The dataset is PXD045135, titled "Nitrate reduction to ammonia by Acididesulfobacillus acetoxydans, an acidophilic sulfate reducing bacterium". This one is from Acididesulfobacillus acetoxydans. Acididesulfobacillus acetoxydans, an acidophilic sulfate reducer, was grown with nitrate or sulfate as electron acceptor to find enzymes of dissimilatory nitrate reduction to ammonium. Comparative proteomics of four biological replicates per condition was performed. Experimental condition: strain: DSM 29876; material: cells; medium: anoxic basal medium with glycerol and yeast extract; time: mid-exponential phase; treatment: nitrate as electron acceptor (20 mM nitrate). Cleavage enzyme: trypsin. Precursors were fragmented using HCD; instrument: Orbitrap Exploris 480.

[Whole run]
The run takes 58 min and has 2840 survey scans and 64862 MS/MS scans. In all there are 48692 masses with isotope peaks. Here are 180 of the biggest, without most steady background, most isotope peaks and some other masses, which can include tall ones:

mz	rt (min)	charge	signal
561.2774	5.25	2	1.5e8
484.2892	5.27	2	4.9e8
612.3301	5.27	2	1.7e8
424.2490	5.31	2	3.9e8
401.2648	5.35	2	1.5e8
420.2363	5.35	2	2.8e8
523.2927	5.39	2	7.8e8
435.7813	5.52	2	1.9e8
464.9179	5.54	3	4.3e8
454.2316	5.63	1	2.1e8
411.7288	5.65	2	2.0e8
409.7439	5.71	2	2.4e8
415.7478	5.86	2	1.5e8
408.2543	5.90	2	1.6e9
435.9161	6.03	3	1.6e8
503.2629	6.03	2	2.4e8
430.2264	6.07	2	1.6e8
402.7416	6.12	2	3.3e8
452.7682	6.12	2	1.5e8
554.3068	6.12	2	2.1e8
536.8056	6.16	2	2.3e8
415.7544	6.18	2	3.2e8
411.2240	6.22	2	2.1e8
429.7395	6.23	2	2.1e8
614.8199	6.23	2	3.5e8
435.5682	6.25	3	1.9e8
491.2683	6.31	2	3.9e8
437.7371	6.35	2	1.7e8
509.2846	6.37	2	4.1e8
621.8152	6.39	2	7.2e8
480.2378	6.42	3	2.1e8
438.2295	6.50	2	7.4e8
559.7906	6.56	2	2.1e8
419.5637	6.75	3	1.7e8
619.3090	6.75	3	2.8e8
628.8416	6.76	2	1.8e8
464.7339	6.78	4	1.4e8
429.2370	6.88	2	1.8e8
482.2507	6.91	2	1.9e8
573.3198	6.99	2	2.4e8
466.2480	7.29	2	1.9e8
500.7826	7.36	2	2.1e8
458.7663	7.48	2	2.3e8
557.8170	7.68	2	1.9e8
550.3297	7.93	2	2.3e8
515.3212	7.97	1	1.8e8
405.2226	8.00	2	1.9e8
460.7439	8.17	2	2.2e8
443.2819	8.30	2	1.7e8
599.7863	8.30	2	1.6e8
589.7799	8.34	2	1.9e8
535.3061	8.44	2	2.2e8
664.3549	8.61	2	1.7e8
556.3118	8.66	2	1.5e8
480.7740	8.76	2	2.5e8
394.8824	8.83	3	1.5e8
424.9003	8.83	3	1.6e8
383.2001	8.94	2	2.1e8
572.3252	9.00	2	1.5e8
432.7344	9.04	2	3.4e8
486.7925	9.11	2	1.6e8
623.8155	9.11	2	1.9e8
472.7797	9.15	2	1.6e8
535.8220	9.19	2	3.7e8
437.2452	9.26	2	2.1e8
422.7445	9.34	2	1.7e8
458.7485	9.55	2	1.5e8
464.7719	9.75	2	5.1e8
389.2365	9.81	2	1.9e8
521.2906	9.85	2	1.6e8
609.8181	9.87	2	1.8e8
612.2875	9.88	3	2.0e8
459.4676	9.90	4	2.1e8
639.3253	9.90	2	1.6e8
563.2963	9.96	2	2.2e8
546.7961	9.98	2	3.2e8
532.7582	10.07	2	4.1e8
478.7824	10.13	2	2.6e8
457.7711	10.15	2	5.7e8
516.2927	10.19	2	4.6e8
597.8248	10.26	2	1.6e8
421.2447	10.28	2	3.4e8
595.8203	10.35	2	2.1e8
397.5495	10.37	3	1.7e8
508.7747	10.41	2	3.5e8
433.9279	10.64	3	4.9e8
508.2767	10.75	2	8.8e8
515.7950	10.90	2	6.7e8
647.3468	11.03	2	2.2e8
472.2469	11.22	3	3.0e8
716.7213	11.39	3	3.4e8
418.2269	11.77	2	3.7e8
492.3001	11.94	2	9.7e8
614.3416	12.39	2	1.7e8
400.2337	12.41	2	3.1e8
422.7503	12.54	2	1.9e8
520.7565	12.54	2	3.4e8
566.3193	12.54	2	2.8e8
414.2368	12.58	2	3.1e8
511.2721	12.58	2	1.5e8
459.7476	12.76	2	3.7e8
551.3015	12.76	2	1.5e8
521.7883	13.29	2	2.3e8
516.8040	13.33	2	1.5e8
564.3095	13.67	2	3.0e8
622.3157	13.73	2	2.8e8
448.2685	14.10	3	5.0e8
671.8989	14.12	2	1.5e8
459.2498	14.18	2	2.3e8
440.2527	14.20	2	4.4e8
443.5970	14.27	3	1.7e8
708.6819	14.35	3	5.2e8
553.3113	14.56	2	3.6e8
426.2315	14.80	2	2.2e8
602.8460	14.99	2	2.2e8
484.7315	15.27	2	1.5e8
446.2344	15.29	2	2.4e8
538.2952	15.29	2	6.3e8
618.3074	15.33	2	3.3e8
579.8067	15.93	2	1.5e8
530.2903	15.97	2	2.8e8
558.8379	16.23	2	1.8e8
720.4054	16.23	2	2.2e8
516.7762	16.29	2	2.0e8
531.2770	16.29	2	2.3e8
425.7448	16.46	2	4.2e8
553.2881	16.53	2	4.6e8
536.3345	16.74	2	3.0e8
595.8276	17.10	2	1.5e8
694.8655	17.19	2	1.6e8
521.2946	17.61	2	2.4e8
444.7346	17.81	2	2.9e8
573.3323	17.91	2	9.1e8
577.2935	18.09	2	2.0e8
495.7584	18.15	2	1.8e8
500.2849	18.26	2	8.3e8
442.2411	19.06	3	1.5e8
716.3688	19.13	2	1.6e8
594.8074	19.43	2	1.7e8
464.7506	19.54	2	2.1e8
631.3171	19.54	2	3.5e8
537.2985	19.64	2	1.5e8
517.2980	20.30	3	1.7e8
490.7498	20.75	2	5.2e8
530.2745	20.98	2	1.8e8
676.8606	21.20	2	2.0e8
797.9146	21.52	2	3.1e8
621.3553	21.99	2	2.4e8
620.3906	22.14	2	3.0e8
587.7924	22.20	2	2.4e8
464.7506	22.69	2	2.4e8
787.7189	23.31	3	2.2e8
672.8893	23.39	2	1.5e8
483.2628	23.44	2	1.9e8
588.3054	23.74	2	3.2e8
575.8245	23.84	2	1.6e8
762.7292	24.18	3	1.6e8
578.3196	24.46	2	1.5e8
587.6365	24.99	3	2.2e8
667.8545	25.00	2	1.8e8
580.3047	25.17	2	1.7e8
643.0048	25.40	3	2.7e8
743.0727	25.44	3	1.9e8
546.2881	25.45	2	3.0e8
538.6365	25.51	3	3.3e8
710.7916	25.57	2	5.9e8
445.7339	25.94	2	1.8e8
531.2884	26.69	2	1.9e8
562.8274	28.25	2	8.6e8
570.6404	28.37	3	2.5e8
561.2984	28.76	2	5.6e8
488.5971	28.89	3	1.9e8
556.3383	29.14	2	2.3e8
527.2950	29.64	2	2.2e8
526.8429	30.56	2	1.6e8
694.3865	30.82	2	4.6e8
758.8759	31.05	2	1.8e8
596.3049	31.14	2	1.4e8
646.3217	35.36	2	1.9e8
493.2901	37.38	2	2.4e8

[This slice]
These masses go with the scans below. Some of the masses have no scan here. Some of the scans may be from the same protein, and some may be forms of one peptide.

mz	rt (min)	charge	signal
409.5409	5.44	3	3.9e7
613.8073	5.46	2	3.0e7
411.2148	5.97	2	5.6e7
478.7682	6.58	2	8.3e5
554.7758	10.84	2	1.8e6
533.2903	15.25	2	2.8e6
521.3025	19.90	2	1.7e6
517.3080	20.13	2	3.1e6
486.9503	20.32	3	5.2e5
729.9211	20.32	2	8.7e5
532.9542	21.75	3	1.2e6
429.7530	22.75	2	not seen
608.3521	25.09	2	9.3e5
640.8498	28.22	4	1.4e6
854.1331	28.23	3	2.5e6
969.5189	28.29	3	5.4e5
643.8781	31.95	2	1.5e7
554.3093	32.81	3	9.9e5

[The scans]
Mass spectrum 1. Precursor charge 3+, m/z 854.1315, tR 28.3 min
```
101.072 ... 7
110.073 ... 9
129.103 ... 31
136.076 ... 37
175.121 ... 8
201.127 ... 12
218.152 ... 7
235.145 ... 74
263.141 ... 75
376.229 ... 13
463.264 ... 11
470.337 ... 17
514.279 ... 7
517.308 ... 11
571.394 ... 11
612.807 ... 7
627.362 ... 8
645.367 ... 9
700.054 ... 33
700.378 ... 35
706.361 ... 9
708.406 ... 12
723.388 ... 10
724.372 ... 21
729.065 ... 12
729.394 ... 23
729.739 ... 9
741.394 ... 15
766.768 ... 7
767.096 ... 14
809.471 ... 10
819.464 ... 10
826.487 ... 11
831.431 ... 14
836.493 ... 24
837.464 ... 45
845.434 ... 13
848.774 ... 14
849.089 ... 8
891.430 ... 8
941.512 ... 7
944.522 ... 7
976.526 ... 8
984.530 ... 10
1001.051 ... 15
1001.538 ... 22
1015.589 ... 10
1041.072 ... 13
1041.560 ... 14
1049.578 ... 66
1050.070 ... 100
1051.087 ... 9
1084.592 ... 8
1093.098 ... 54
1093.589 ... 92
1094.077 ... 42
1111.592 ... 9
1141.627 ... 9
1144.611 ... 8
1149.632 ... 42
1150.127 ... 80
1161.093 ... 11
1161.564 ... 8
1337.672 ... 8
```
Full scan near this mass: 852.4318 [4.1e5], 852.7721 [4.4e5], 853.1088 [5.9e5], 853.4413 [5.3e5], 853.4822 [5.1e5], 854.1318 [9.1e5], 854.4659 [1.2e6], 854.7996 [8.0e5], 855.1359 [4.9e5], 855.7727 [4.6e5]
Peptide call: YVISPPLRPAGHQEALWQGLEAK [0.90]
Source protein: Amidohydrolase family (DEACI_0287, A0A8S0Y4I6)
Fragment matches: 218.152 [y2], 517.308 [y5], 645.367 [y6], 831.431 [y7], 944.522 [y8], 1015.589 [y9], 1144.611 [y10], 1001.051 [y18(2+)], 1049.578 [y19(2+)], 1093.098 [y20(2+)], 729.065 [y20(3+)], 1149.632 [y21(2+)], 263.141 [b2], 376.229 [b3], 463.264 [b4], 1051.087 [b19(2+)], 129.103 [y1-H2O], 201.127 [y2-NH3], 627.362 [y6-H2O], 1041.072 [y19-NH3(2+)], 1084.592 [y20-NH3(2+)], 700.378 [b13-NH3(2+)], 235.145 [a2], 101.072 [imm Q], 110.073 [imm H], 136.076 [imm Y], 729.394 [y20(3+) 13C], 1050.070 [y19(2+) 13C], 1150.127 [y21(2+) 13C]

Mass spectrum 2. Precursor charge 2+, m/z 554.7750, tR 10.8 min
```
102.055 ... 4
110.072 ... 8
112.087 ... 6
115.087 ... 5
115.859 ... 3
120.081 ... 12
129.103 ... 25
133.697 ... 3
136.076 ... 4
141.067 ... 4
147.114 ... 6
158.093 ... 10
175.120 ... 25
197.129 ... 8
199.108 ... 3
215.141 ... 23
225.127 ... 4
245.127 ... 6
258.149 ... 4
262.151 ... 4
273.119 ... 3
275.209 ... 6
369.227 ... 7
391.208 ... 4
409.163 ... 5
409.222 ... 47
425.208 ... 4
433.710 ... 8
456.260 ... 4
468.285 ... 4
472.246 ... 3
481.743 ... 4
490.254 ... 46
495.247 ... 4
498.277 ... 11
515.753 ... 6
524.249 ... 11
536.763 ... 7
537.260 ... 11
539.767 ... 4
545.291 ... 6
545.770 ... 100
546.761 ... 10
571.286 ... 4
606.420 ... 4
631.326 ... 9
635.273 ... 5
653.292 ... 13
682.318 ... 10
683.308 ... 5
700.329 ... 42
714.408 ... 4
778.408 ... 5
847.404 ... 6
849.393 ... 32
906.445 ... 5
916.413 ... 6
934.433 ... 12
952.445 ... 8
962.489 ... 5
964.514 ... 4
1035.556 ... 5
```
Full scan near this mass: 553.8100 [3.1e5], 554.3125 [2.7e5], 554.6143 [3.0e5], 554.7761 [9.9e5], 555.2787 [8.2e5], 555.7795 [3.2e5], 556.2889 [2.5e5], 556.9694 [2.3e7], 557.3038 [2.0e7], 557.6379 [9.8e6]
Peptide call: ELGREDFSR [0.99]
Source protein: Amidohydrolase family (DEACI_0287, A0A8S0Y4I6)
Fragment matches: 175.120 [y1], 262.151 [y2], 409.222 [y3], 524.249 [y4], 653.292 [y5], 433.710 [y7(2+)], 490.254 [y8(2+)], 456.260 [b4], 700.329 [b6], 847.404 [b7], 934.433 [b8], 158.093 [y1-NH3], 245.127 [y2-NH3], 391.208 [y3-H2O], 849.393 [y7-NH3], 481.743 [y8-NH3(2+)], 225.127 [b2-H2O], 682.318 [b6-H2O], 683.308 [b6-NH3], 916.413 [b8-H2O], 102.055 [a1], 215.141 [a2], 545.770 [prec-H2O(2+)], 112.087 [imm R-NH3], 120.081 [imm F]

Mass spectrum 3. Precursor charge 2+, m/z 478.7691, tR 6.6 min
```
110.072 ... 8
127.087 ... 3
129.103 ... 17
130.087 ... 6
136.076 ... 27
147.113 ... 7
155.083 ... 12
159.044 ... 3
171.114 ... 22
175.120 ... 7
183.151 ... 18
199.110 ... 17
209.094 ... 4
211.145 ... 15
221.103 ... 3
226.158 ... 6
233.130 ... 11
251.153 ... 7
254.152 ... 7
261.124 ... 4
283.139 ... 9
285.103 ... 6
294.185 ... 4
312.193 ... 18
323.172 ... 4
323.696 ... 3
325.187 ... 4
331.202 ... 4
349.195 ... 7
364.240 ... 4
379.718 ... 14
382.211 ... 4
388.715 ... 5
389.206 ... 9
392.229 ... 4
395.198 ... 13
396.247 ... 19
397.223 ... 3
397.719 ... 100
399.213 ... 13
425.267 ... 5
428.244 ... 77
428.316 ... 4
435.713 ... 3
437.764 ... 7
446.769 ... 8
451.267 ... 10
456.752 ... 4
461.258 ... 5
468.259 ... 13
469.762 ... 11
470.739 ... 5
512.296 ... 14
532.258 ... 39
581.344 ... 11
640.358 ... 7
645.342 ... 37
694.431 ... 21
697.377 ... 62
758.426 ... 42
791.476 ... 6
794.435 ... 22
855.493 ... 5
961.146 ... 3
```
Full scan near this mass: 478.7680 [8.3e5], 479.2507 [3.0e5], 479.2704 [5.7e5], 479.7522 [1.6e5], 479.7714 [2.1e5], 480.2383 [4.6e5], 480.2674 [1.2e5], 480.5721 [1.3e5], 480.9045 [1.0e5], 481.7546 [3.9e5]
Peptide call: TPLIHM[Oxidation]TK [0.99]
Source protein: 7-cyano-7-deazaguanine synthase (queC, A0A8S0XY03)
Fragment matches: 147.113 [y1], 395.198 [y3], 532.258 [y4], 645.342 [y5], 323.172 [y5(2+)], 758.426 [y6], 379.718 [y6(2+)], 428.244 [y7(2+)], 199.110 [b2], 312.193 [b3], 129.103 [y1-H2O], 130.087 [y1-NH3], 331.202 [y3-CH4SO], 468.259 [y4-CH4SO], 581.344 [y5-CH4SO], 694.431 [y6-CH4SO], 791.476 [y7-CH4SO], 396.247 [y7-CH4SO(2+)], 294.185 [b3-H2O], 171.114 [a2], 446.769 [prec-CH4SO(2+)], 469.762 [prec-H2O(2+)], 110.072 [imm H]

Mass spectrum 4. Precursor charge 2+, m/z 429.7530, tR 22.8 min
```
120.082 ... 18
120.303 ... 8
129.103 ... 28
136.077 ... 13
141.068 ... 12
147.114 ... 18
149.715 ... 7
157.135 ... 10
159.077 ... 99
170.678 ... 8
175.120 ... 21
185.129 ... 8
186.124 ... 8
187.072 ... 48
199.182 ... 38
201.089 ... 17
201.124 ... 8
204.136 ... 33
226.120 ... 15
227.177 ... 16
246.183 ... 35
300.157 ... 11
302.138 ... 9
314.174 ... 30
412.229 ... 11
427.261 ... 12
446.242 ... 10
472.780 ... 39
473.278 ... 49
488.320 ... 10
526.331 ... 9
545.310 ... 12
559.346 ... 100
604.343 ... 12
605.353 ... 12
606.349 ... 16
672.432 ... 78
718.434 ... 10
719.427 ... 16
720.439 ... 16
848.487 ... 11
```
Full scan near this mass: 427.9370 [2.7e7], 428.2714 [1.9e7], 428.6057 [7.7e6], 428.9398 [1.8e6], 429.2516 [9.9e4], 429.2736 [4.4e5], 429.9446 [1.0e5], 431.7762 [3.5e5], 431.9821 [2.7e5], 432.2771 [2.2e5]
Peptide call: DALAEIVK [0.90]
Source protein: Amidohydrolase family (DEACI_0287, A0A8S0Y4I6)
Fragment matches: 147.114 [y1], 246.183 [y2], 559.346 [y5], 672.432 [y6], 187.072 [b2], 300.157 [b3], 129.103 [y1-H2O], 159.077 [a2], 157.135 [internal-AL-CO], 185.129 [internal-AL], 201.089 [internal-AE], 314.174 [internal-LAE]

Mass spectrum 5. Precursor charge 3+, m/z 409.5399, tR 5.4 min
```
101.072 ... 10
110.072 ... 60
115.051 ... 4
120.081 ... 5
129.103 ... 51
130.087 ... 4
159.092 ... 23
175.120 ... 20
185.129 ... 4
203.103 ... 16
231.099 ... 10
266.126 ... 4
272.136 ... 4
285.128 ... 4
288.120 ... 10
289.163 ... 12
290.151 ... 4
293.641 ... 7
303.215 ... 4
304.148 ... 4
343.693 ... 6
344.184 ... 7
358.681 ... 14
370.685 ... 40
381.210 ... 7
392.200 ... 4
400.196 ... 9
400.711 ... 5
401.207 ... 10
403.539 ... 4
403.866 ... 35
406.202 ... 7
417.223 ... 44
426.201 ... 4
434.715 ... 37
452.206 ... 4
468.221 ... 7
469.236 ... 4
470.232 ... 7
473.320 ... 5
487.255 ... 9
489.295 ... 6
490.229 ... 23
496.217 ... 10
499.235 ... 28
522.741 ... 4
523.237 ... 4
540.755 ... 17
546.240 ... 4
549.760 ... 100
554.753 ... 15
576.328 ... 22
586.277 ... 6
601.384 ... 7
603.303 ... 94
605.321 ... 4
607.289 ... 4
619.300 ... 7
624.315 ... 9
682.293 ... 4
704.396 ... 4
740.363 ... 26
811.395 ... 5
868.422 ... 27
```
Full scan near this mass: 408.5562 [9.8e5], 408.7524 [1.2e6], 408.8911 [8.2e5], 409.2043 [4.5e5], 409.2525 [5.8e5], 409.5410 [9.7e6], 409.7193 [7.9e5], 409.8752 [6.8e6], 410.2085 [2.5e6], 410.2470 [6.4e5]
Peptide call: KTEGAHWQNR [0.99]
Source protein: Pyruvate kinase (DEACI_2592, A0A8S0WZE6)
Fragment matches: 175.120 [y1], 289.163 [y2], 417.223 [y3], 603.303 [y4], 740.363 [y5], 370.685 [y5(2+)], 811.395 [y6], 406.202 [y6(2+)], 868.422 [y7], 434.715 [y7(2+)], 499.235 [y8(2+)], 549.760 [y9(2+)], 487.255 [b5], 624.315 [b6], 272.136 [y2-NH3], 400.196 [y3-NH3], 586.277 [y4-NH3], 293.641 [y4-NH3(2+)], 426.201 [y7-NH3(2+)], 490.229 [y8-H2O(2+)], 540.755 [y9-H2O(2+)], 470.232 [b5-NH3], 607.289 [b6-NH3], 304.148 [b6-NH3(2+)], 403.539 [prec-H2O(3+)], 403.866 [prec-NH3(3+)], 203.103 [internal-TE-CO], 231.099 [internal-TE], 266.126 [internal-GAH], 288.120 [internal-TEG], 452.206 [internal-HWQ], 101.072 [imm Q], 110.072 [imm H], 159.092 [imm W]

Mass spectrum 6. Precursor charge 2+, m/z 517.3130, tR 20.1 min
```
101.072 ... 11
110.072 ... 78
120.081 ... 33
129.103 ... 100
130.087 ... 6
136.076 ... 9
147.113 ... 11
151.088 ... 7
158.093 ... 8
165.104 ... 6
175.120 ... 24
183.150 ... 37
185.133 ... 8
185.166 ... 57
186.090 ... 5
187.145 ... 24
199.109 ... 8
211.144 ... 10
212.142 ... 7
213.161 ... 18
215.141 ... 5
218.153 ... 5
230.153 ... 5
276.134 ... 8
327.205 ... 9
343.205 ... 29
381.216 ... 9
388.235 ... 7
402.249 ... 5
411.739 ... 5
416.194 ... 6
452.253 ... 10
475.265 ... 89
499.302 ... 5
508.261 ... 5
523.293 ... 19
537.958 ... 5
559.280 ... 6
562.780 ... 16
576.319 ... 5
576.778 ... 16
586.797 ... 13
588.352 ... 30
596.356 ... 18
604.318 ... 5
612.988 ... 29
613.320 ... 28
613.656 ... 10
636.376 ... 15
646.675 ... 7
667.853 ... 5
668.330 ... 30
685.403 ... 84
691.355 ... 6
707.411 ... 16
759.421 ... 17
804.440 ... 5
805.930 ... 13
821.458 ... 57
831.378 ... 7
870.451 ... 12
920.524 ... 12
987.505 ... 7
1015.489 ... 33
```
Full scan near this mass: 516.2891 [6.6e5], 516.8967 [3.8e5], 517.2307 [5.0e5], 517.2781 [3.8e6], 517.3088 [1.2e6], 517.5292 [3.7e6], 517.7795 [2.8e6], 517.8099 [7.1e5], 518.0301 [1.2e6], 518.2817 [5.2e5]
Peptide call: IVNAIAAYAK [0.90]
Source protein: Type III pantothenate kinase (coaX, A0A8S0WLA8)
Fragment matches: 147.113 [y1], 218.153 [y2], 381.216 [y3], 452.253 [y4], 523.293 [y5], 636.376 [y6], 707.411 [y7], 821.458 [y8], 920.524 [y9], 213.161 [b2], 327.205 [b3], 129.103 [y1-H2O], 130.087 [y1-NH3], 185.166 [a2], 136.076 [imm Y]
Looks chimeric with: KTPEGEFRDIAHPISAAAR, 4+, precursor 517.28. Ions: 175.120 [y1], 230.153 [b2], 388.235 [y4], 475.265 [y5], 588.352 [y6], 685.403 [y7]

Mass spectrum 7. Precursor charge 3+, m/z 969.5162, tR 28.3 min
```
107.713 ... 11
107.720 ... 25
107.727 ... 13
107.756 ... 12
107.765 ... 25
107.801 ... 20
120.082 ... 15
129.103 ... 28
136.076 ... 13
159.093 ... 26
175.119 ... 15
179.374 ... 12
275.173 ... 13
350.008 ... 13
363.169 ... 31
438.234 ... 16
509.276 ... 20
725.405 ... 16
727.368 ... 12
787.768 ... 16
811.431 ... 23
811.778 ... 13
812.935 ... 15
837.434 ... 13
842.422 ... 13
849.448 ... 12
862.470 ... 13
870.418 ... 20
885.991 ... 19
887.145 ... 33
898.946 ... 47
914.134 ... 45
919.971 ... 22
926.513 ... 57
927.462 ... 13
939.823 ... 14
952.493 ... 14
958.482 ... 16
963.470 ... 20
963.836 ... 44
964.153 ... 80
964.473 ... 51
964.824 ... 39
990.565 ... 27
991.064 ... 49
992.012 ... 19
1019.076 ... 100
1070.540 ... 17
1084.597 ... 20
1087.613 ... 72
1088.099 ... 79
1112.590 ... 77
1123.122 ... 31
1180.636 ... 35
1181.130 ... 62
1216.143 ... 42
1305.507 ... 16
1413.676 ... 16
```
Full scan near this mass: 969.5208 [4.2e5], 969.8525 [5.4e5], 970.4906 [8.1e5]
Peptide call: TFNLADAHGPIGTAVIRYPSASPALNPR [0.90]
Source protein: histidine kinase (DEACI_1294, A0A8S0WX05)
Fragment matches: 175.119 [y1], 990.565 [y19(2+)], 1019.076 [y20(2+)], 1087.613 [y21(2+)], 1123.122 [y22(2+)], 1180.636 [y23(2+)], 1216.143 [y24(2+)], 363.169 [b3], 870.418 [b8], 842.422 [a8], 963.836 [prec-NH3(3+)], 120.082 [imm F], 136.076 [imm Y], 991.064 [y19(2+) 13C], 1181.130 [y23(2+) 13C]

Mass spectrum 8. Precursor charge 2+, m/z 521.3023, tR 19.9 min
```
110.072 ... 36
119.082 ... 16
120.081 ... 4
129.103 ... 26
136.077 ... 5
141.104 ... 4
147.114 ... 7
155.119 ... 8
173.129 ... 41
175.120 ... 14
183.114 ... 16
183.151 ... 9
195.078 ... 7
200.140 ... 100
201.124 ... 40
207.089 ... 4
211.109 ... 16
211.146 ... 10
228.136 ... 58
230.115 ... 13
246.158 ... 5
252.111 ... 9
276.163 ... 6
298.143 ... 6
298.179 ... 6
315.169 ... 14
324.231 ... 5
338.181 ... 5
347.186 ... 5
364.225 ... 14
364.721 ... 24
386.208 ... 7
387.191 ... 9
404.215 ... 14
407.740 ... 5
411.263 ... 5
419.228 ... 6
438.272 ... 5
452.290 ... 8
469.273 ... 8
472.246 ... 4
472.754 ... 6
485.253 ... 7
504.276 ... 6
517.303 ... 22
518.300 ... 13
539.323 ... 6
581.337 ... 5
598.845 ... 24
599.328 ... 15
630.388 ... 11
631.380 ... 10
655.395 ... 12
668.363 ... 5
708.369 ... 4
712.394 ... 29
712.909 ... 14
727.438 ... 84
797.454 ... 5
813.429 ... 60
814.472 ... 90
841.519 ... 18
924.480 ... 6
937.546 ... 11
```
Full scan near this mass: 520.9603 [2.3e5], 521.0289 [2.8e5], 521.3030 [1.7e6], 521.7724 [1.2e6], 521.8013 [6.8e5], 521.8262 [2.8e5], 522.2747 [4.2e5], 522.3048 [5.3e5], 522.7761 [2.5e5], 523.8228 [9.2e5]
Peptide call: NLSPLLQEK [0.99]
Source protein: histidine kinase (DEACI_1294, A0A8S0WX05)
Fragment matches: 147.114 [y1], 404.215 [y3], 517.303 [y4], 630.388 [y5], 727.438 [y6], 364.225 [y6(2+)], 814.472 [y7], 407.740 [y7(2+)], 228.136 [b2], 315.169 [b3], 129.103 [y1-H2O], 386.208 [y3-H2O], 387.191 [y3-NH3], 797.454 [y7-NH3], 211.109 [b2-NH3], 298.143 [b3-NH3], 200.140 [a2], 183.151 [internal-PL-CO], 211.146 [internal-PL], 298.179 [internal-LSP], 324.231 [internal-PLL], 452.290 [internal-PLLQ], 581.337 [internal-PLLQE]
Looks chimeric with: TVLPLVQSGK, 2+, precursor 521.32. Ions: 201.124 [b2], 411.263 [b4], 419.228 [y4], 518.300 [y5], 631.380 [y6], 841.519 [y8]

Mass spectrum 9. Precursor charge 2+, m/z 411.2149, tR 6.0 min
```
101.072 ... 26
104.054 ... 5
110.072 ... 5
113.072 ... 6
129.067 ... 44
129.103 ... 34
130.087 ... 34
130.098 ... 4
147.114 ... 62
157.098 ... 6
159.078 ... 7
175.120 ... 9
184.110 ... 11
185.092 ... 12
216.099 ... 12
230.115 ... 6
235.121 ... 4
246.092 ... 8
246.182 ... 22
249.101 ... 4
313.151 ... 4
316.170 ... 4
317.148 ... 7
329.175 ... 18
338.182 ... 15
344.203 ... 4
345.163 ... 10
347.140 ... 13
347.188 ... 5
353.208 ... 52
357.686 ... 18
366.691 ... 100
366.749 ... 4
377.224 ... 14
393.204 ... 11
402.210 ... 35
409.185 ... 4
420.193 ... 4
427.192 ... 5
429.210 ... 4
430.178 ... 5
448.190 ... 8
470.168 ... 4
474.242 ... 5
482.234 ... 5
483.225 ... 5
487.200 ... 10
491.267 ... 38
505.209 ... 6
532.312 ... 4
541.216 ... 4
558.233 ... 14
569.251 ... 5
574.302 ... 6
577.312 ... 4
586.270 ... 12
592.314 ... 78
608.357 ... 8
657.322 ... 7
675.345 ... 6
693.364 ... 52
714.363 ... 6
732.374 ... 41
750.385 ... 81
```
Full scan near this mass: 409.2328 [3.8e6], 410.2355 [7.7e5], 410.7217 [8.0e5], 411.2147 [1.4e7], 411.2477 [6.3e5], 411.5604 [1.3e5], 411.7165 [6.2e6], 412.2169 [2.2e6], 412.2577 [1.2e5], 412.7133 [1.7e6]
Peptide call: AGTTNMVK [0.99]
Source protein: Pyruvate kinase (DEACI_2592, A0A8S0WZE6)
Fragment matches: 147.114 [y1], 246.182 [y2], 377.224 [y3], 491.267 [y4], 592.314 [y5], 693.364 [y6], 347.188 [y6(2+)], 750.385 [y7], 129.067 [b2], 230.115 [b3], 129.103 [y1-H2O], 130.087 [y1-NH3], 474.242 [y4-NH3], 574.302 [y5-H2O], 338.182 [y6-H2O(2+)], 732.374 [y7-H2O], 366.691 [y7-H2O(2+)], 313.151 [b4-H2O], 427.192 [b5-H2O], 558.233 [b6-H2O], 101.072 [a2], 402.210 [prec-H2O(2+)], 159.078 [internal-GT], 216.099 [internal-TN], 246.092 [internal-NM], 317.148 [internal-TTN], 345.163 [internal-NMV], 347.140 [internal-TNM], 448.190 [internal-TTNM], 104.054 [imm M]

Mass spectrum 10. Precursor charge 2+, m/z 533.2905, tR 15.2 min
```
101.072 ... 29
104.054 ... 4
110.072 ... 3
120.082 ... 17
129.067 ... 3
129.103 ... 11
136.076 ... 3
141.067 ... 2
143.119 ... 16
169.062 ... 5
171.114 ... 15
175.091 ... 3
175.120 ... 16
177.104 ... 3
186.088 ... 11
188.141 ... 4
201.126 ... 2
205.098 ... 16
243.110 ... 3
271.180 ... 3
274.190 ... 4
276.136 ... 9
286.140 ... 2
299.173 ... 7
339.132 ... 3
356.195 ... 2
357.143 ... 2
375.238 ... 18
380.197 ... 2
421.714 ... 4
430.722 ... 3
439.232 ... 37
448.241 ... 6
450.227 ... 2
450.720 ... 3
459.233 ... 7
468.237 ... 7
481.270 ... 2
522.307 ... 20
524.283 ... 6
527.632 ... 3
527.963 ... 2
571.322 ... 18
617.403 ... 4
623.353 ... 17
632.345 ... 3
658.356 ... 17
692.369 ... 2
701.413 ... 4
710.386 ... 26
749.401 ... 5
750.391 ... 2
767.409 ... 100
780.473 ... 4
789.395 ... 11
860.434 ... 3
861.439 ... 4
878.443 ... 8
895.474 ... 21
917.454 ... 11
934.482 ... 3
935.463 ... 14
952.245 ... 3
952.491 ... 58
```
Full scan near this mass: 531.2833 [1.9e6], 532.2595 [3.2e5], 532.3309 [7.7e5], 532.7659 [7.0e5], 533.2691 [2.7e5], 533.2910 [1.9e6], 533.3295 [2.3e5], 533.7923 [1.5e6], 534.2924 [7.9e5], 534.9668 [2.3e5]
Peptide call: LGQGSTFTVR [0.99]
Source protein: histidine kinase (DEACI_1294, A0A8S0WX05)
Fragment matches: 175.120 [y1], 274.190 [y2], 375.238 [y3], 522.307 [y4], 623.353 [y5], 710.386 [y6], 767.409 [y7], 895.474 [y8], 448.241 [y8(2+)], 952.491 [y9], 171.114 [b2], 299.173 [b3], 356.195 [b4], 749.401 [y7-H2O], 878.443 [y8-NH3], 439.232 [y8-H2O(2+)], 934.482 [y9-H2O], 935.463 [y9-NH3], 468.237 [y9-NH3(2+)], 143.119 [a2], 271.180 [a3], 524.283 [prec-H2O(2+)], 186.088 [internal-GQ], 201.126 [internal-TV], 243.110 [internal-GQG], 101.072 [imm Q], 120.082 [imm F]
Looks chimeric with: FGAMSPAVER, 2+, precursor 532.77. Ions: 205.098 [b2], 276.136 [b3], 571.322 [y5], 658.356 [y6], 789.395 [y7], 860.434 [y8], 917.454 [y9]

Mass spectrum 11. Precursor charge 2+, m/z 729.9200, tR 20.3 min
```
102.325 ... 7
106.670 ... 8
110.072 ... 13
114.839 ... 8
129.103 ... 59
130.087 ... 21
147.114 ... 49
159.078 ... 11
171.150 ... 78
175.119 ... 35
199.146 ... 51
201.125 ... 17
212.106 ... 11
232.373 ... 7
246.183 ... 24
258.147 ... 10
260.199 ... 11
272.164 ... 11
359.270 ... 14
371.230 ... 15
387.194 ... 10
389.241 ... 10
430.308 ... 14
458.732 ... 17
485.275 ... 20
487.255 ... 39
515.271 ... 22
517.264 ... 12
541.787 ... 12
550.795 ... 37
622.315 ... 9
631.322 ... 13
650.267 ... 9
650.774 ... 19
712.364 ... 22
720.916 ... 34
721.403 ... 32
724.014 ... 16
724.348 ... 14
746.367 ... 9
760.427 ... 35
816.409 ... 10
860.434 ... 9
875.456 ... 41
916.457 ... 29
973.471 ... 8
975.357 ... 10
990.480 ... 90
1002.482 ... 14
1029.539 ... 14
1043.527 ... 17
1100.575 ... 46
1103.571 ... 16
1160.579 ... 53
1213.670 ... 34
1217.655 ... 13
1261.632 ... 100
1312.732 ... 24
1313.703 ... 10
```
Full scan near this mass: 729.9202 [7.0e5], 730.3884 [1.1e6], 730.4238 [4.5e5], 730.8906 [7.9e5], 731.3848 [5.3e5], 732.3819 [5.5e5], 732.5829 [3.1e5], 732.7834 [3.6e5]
Peptide call: SRETGGTGIGLALVK [0.90]
Source protein: histidine kinase (DEACI_1294, A0A8S0WX05)
Fragment matches: 147.114 [y1], 246.183 [y2], 359.270 [y3], 430.308 [y4], 916.457 [b10], 458.732 [b10(2+)], 1029.539 [b11], 515.271 [b11(2+)], 1100.575 [b12], 550.795 [b12(2+)], 1213.670 [b13], 1312.732 [b14], 129.103 [y1-H2O], 130.087 [y1-NH3], 541.787 [b12-H2O(2+)], 720.916 [prec-H2O(2+)], 721.403 [prec-NH3(2+)], 272.164 [internal-TGI]
Looks chimeric with: VVTGLDDGTNVEIK, 2+, precursor 730.39. Ions: 199.146 [b2], 260.199 [y2], 389.241 [y3], 760.427 [y7], 875.456 [y8], 990.480 [y9], 1103.571 [y10], 1261.632 [y12]

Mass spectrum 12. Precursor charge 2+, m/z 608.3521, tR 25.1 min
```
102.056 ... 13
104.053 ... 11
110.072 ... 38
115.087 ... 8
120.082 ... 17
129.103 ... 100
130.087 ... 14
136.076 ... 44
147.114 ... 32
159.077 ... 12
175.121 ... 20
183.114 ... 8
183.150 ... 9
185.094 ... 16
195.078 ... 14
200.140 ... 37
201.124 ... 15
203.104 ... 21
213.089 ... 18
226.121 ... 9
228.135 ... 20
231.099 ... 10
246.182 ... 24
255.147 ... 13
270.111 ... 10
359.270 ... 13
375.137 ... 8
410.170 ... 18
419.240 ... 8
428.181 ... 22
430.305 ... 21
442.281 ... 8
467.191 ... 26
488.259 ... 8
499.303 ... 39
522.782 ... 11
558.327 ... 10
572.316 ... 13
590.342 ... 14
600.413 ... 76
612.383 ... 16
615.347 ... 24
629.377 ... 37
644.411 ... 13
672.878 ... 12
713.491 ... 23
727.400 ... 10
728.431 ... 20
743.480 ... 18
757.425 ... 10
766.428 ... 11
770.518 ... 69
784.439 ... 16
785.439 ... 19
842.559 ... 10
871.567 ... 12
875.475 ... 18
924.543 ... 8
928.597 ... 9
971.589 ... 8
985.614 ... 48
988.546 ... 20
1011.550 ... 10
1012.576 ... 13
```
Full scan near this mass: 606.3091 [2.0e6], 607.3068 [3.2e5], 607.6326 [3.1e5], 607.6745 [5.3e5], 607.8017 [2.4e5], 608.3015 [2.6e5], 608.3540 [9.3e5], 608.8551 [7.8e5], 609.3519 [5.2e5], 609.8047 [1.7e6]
Against scan 11, the neutral mass is about 243.14 Da lighter. Recurring here: scan 11's y1, y2, y3 and y4.
Peptide call: ETGGTGIGLALVK [0.99]
Source protein: histidine kinase (DEACI_1294, A0A8S0WX05)
Fragment matches: 147.114 [y1], 246.182 [y2], 359.270 [y3], 430.305 [y4], 600.413 [y6], 713.491 [y7], 770.518 [y8], 871.567 [y9], 928.597 [y10], 985.614 [y11], 231.099 [b2], 129.103 [y1-H2O], 130.087 [y1-NH3], 213.089 [b2-H2O], 270.111 [b3-H2O], 428.181 [b5-H2O], 102.056 [a1], 203.104 [a2]
Looks chimeric with: NILM[Oxidation]IGPTGVGK, 2+, precursor 608.34. Ions: 228.135 [b2], 488.259 [b4], 558.327 [y6], 615.347 [y7], 728.431 [y8], 875.475 [y9]

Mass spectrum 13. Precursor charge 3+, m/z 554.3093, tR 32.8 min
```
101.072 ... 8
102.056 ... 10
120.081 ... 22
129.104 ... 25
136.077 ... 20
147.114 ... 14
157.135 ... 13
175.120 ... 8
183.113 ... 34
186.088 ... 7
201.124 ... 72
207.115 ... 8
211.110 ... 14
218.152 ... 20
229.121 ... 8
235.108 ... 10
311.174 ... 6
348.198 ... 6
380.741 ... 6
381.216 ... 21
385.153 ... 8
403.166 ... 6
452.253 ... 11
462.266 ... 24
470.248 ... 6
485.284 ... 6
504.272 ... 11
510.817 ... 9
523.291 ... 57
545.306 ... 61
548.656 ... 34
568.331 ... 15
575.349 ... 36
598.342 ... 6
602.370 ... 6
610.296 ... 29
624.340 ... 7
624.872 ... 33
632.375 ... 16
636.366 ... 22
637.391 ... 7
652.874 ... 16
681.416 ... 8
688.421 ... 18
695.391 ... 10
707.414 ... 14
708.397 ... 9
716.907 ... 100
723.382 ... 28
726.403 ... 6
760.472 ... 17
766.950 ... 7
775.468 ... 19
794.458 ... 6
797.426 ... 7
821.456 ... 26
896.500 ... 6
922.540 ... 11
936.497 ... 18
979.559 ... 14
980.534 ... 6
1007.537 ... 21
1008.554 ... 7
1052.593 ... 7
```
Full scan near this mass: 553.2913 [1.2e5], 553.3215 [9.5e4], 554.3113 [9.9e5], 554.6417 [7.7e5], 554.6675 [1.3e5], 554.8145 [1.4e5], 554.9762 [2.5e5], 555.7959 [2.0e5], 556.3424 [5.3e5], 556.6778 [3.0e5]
Relative to scan 6, this peptide measures about 627.29 Da heavier. Recurring here: that scan's y1, y2, y3, y4, y5, y7 and y8.
Peptide call: EVGADRIVNAIAAYAK [0.99]
Source protein: Type III pantothenate kinase (coaX, A0A8S0WLA8)
Fragment matches: 147.114 [y1], 218.152 [y2], 381.216 [y3], 452.253 [y4], 523.291 [y5], 707.414 [y7], 821.456 [y8], 652.874 [y12(2+)], 716.907 [y14(2+)], 229.121 [b2], 129.104 [y1-H2O], 708.397 [y14-NH3(2+)], 211.110 [b2-H2O], 610.296 [b6-H2O], 723.382 [b7-H2O], 936.497 [b9-H2O], 1007.537 [b10-H2O], 504.272 [b10-H2O(2+)], 102.056 [a1], 201.124 [a2], 186.088 [internal-NA], 207.115 [internal-AY-CO], 235.108 [internal-AY], 136.077 [imm Y]

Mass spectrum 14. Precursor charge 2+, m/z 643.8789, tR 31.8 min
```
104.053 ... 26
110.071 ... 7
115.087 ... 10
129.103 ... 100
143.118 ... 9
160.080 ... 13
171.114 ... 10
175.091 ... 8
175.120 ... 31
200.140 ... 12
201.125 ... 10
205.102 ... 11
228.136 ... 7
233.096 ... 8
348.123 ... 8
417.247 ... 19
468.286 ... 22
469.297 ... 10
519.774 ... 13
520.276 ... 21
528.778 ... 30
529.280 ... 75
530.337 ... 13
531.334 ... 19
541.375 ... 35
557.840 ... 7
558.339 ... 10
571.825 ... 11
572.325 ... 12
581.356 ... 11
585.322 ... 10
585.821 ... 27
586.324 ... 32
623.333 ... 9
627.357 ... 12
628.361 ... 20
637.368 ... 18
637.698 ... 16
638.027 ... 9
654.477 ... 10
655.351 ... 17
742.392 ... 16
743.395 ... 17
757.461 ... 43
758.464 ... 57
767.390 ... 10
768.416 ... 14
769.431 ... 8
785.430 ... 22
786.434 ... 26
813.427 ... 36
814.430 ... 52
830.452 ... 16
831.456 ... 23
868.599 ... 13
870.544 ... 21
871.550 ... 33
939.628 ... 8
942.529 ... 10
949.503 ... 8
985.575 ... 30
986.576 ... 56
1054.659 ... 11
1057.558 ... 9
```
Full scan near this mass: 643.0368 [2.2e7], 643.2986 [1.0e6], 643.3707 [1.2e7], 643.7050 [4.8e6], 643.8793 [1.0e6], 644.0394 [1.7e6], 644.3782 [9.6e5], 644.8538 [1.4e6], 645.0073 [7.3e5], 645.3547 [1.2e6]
Peptide call: MTDATLIPLIAK [0.90]
Source protein: Pyruvate kinase (DEACI_2592, A0A8S0WZE6)
Fragment matches: 541.375 [y5], 868.599 [y8], 939.628 [y9], 1054.659 [y10], 233.096 [b2], 348.123 [b3], 129.103 [y1-H2O], 200.140 [y2-H2O], 201.125 [y2-NH3], 205.102 [a2], 104.053 [imm M]
Looks chimeric with: AAIRNESAKDLLNLLER, 3+, precursor 642.70. Ions: 175.120 [y1], 417.247 [y3], 530.337 [y4], 742.392 [b7], 757.461 [y6], 813.427 [b8], 870.544 [y7], 985.575 [y8]

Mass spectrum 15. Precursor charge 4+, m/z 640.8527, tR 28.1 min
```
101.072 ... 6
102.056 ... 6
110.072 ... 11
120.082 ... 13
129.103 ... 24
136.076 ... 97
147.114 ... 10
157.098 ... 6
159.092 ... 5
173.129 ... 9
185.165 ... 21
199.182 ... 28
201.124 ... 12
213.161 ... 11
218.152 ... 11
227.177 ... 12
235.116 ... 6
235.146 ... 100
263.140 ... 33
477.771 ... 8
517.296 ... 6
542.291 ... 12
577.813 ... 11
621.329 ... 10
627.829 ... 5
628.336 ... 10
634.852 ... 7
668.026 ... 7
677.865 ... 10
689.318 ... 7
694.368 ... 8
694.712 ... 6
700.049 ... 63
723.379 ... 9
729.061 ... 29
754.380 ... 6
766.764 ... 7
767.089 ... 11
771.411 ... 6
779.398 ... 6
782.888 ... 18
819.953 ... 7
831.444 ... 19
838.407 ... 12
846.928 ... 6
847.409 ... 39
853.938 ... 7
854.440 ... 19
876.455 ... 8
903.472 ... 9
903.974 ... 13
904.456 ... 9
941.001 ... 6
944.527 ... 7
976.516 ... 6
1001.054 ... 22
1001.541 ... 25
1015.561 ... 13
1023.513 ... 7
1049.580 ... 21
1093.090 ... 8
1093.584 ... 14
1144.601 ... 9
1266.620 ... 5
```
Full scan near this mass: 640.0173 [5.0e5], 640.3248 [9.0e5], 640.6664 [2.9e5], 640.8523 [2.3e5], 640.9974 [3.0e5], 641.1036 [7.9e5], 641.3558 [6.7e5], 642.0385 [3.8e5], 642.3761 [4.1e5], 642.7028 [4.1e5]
The same neutral mass as scan 1, at another charge and at about the same time. The peaks in common include that scan's y5, y7, y8, y10, y18(2+), y19(2+), y20(2+) and y20(3+).
Peptide call: YVISPPLRPAGHQEALWQGLEAK [0.99]
Source protein: Amidohydrolase family (DEACI_0287, A0A8S0Y4I6)
Fragment matches: 147.114 [y1], 218.152 [y2], 517.296 [y5], 831.444 [y7], 944.527 [y8], 1015.561 [y9], 1144.601 [y10], 1001.054 [y18(2+)], 1049.580 [y19(2+)], 700.049 [y19(3+)], 1093.090 [y20(2+)], 729.061 [y20(3+)], 766.764 [y21(3+)], 263.140 [b2], 129.103 [y1-H2O], 201.124 [y2-NH3], 628.336 [y6-NH3], 627.829 [y11-H2O(2+)], 542.291 [b5-H2O], 235.146 [a2], 185.165 [internal-VI-CO], 213.161 [internal-VI], 101.072 [imm Q], 102.056 [imm E], 110.072 [imm H], 136.076 [imm Y], 159.092 [imm W], 1093.584 [y20(2+) 13C]

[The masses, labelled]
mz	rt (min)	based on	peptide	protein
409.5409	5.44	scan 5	KTEGAHWQNR	Pyruvate kinase (A0A8S0WZE6)
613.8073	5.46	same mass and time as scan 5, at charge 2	KTEGAHWQNR	Pyruvate kinase (A0A8S0WZE6)
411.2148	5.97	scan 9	AGTTNMVK	Pyruvate kinase (A0A8S0WZE6)
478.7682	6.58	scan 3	TPLIHM[Oxidation]TK	queC
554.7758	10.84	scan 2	ELGREDFSR	Amidohydrolase family (A0A8S0Y4I6)
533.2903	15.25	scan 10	LGQGSTFTVR	histidine kinase (A0A8S0WX05)
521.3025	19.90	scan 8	NLSPLLQEK	histidine kinase (A0A8S0WX05)
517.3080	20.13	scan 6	IVNAIAAYAK	coaX
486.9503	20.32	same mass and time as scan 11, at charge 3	SRETGGTGIGLALVK	histidine kinase (A0A8S0WX05)
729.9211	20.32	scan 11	SRETGGTGIGLALVK	histidine kinase (A0A8S0WX05)
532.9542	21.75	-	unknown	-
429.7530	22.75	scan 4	DALAEIVK	Amidohydrolase family (A0A8S0Y4I6)
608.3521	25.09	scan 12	ETGGTGIGLALVK	histidine kinase (A0A8S0WX05)
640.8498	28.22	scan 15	YVISPPLRPAGHQEALWQGLEAK	Amidohydrolase family (A0A8S0Y4I6)
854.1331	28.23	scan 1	YVISPPLRPAGHQEALWQGLEAK	Amidohydrolase family (A0A8S0Y4I6)
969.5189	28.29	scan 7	TFNLADAHGPIGTAVIRYPSASPALNPR	histidine kinase (A0A8S0WX05)
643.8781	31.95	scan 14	MTDATLIPLIAK	Pyruvate kinase (A0A8S0WZE6)
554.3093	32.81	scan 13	EVGADRIVNAIAAYAK	coaX

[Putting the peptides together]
- Scans 1, 2, 4 and 15: 3 peptides of Amidohydrolase family (DEACI_0287, A0A8S0Y4I6). These scans cover residues 244-251, 285-307 and 326-334 of its 469 residues.
- Scans 5, 9 and 14: 3 peptides of Pyruvate kinase (DEACI_2592, A0A8S0WZE6). These scans cover residues 332-341, 456-463 and 506-517 of its 577 residues.
- Scans 6 and 13: 2 peptides of Type III pantothenate kinase (coaX, A0A8S0WLA8). These scans cover residues 105-120 of its 260 residues.
- Scans 7, 8, 10, 11 and 12: 5 peptides of histidine kinase (DEACI_1294, A0A8S0WX05). These scans cover residues 126-153, 323-331, 418-432 and 448-457 of its 486 residues.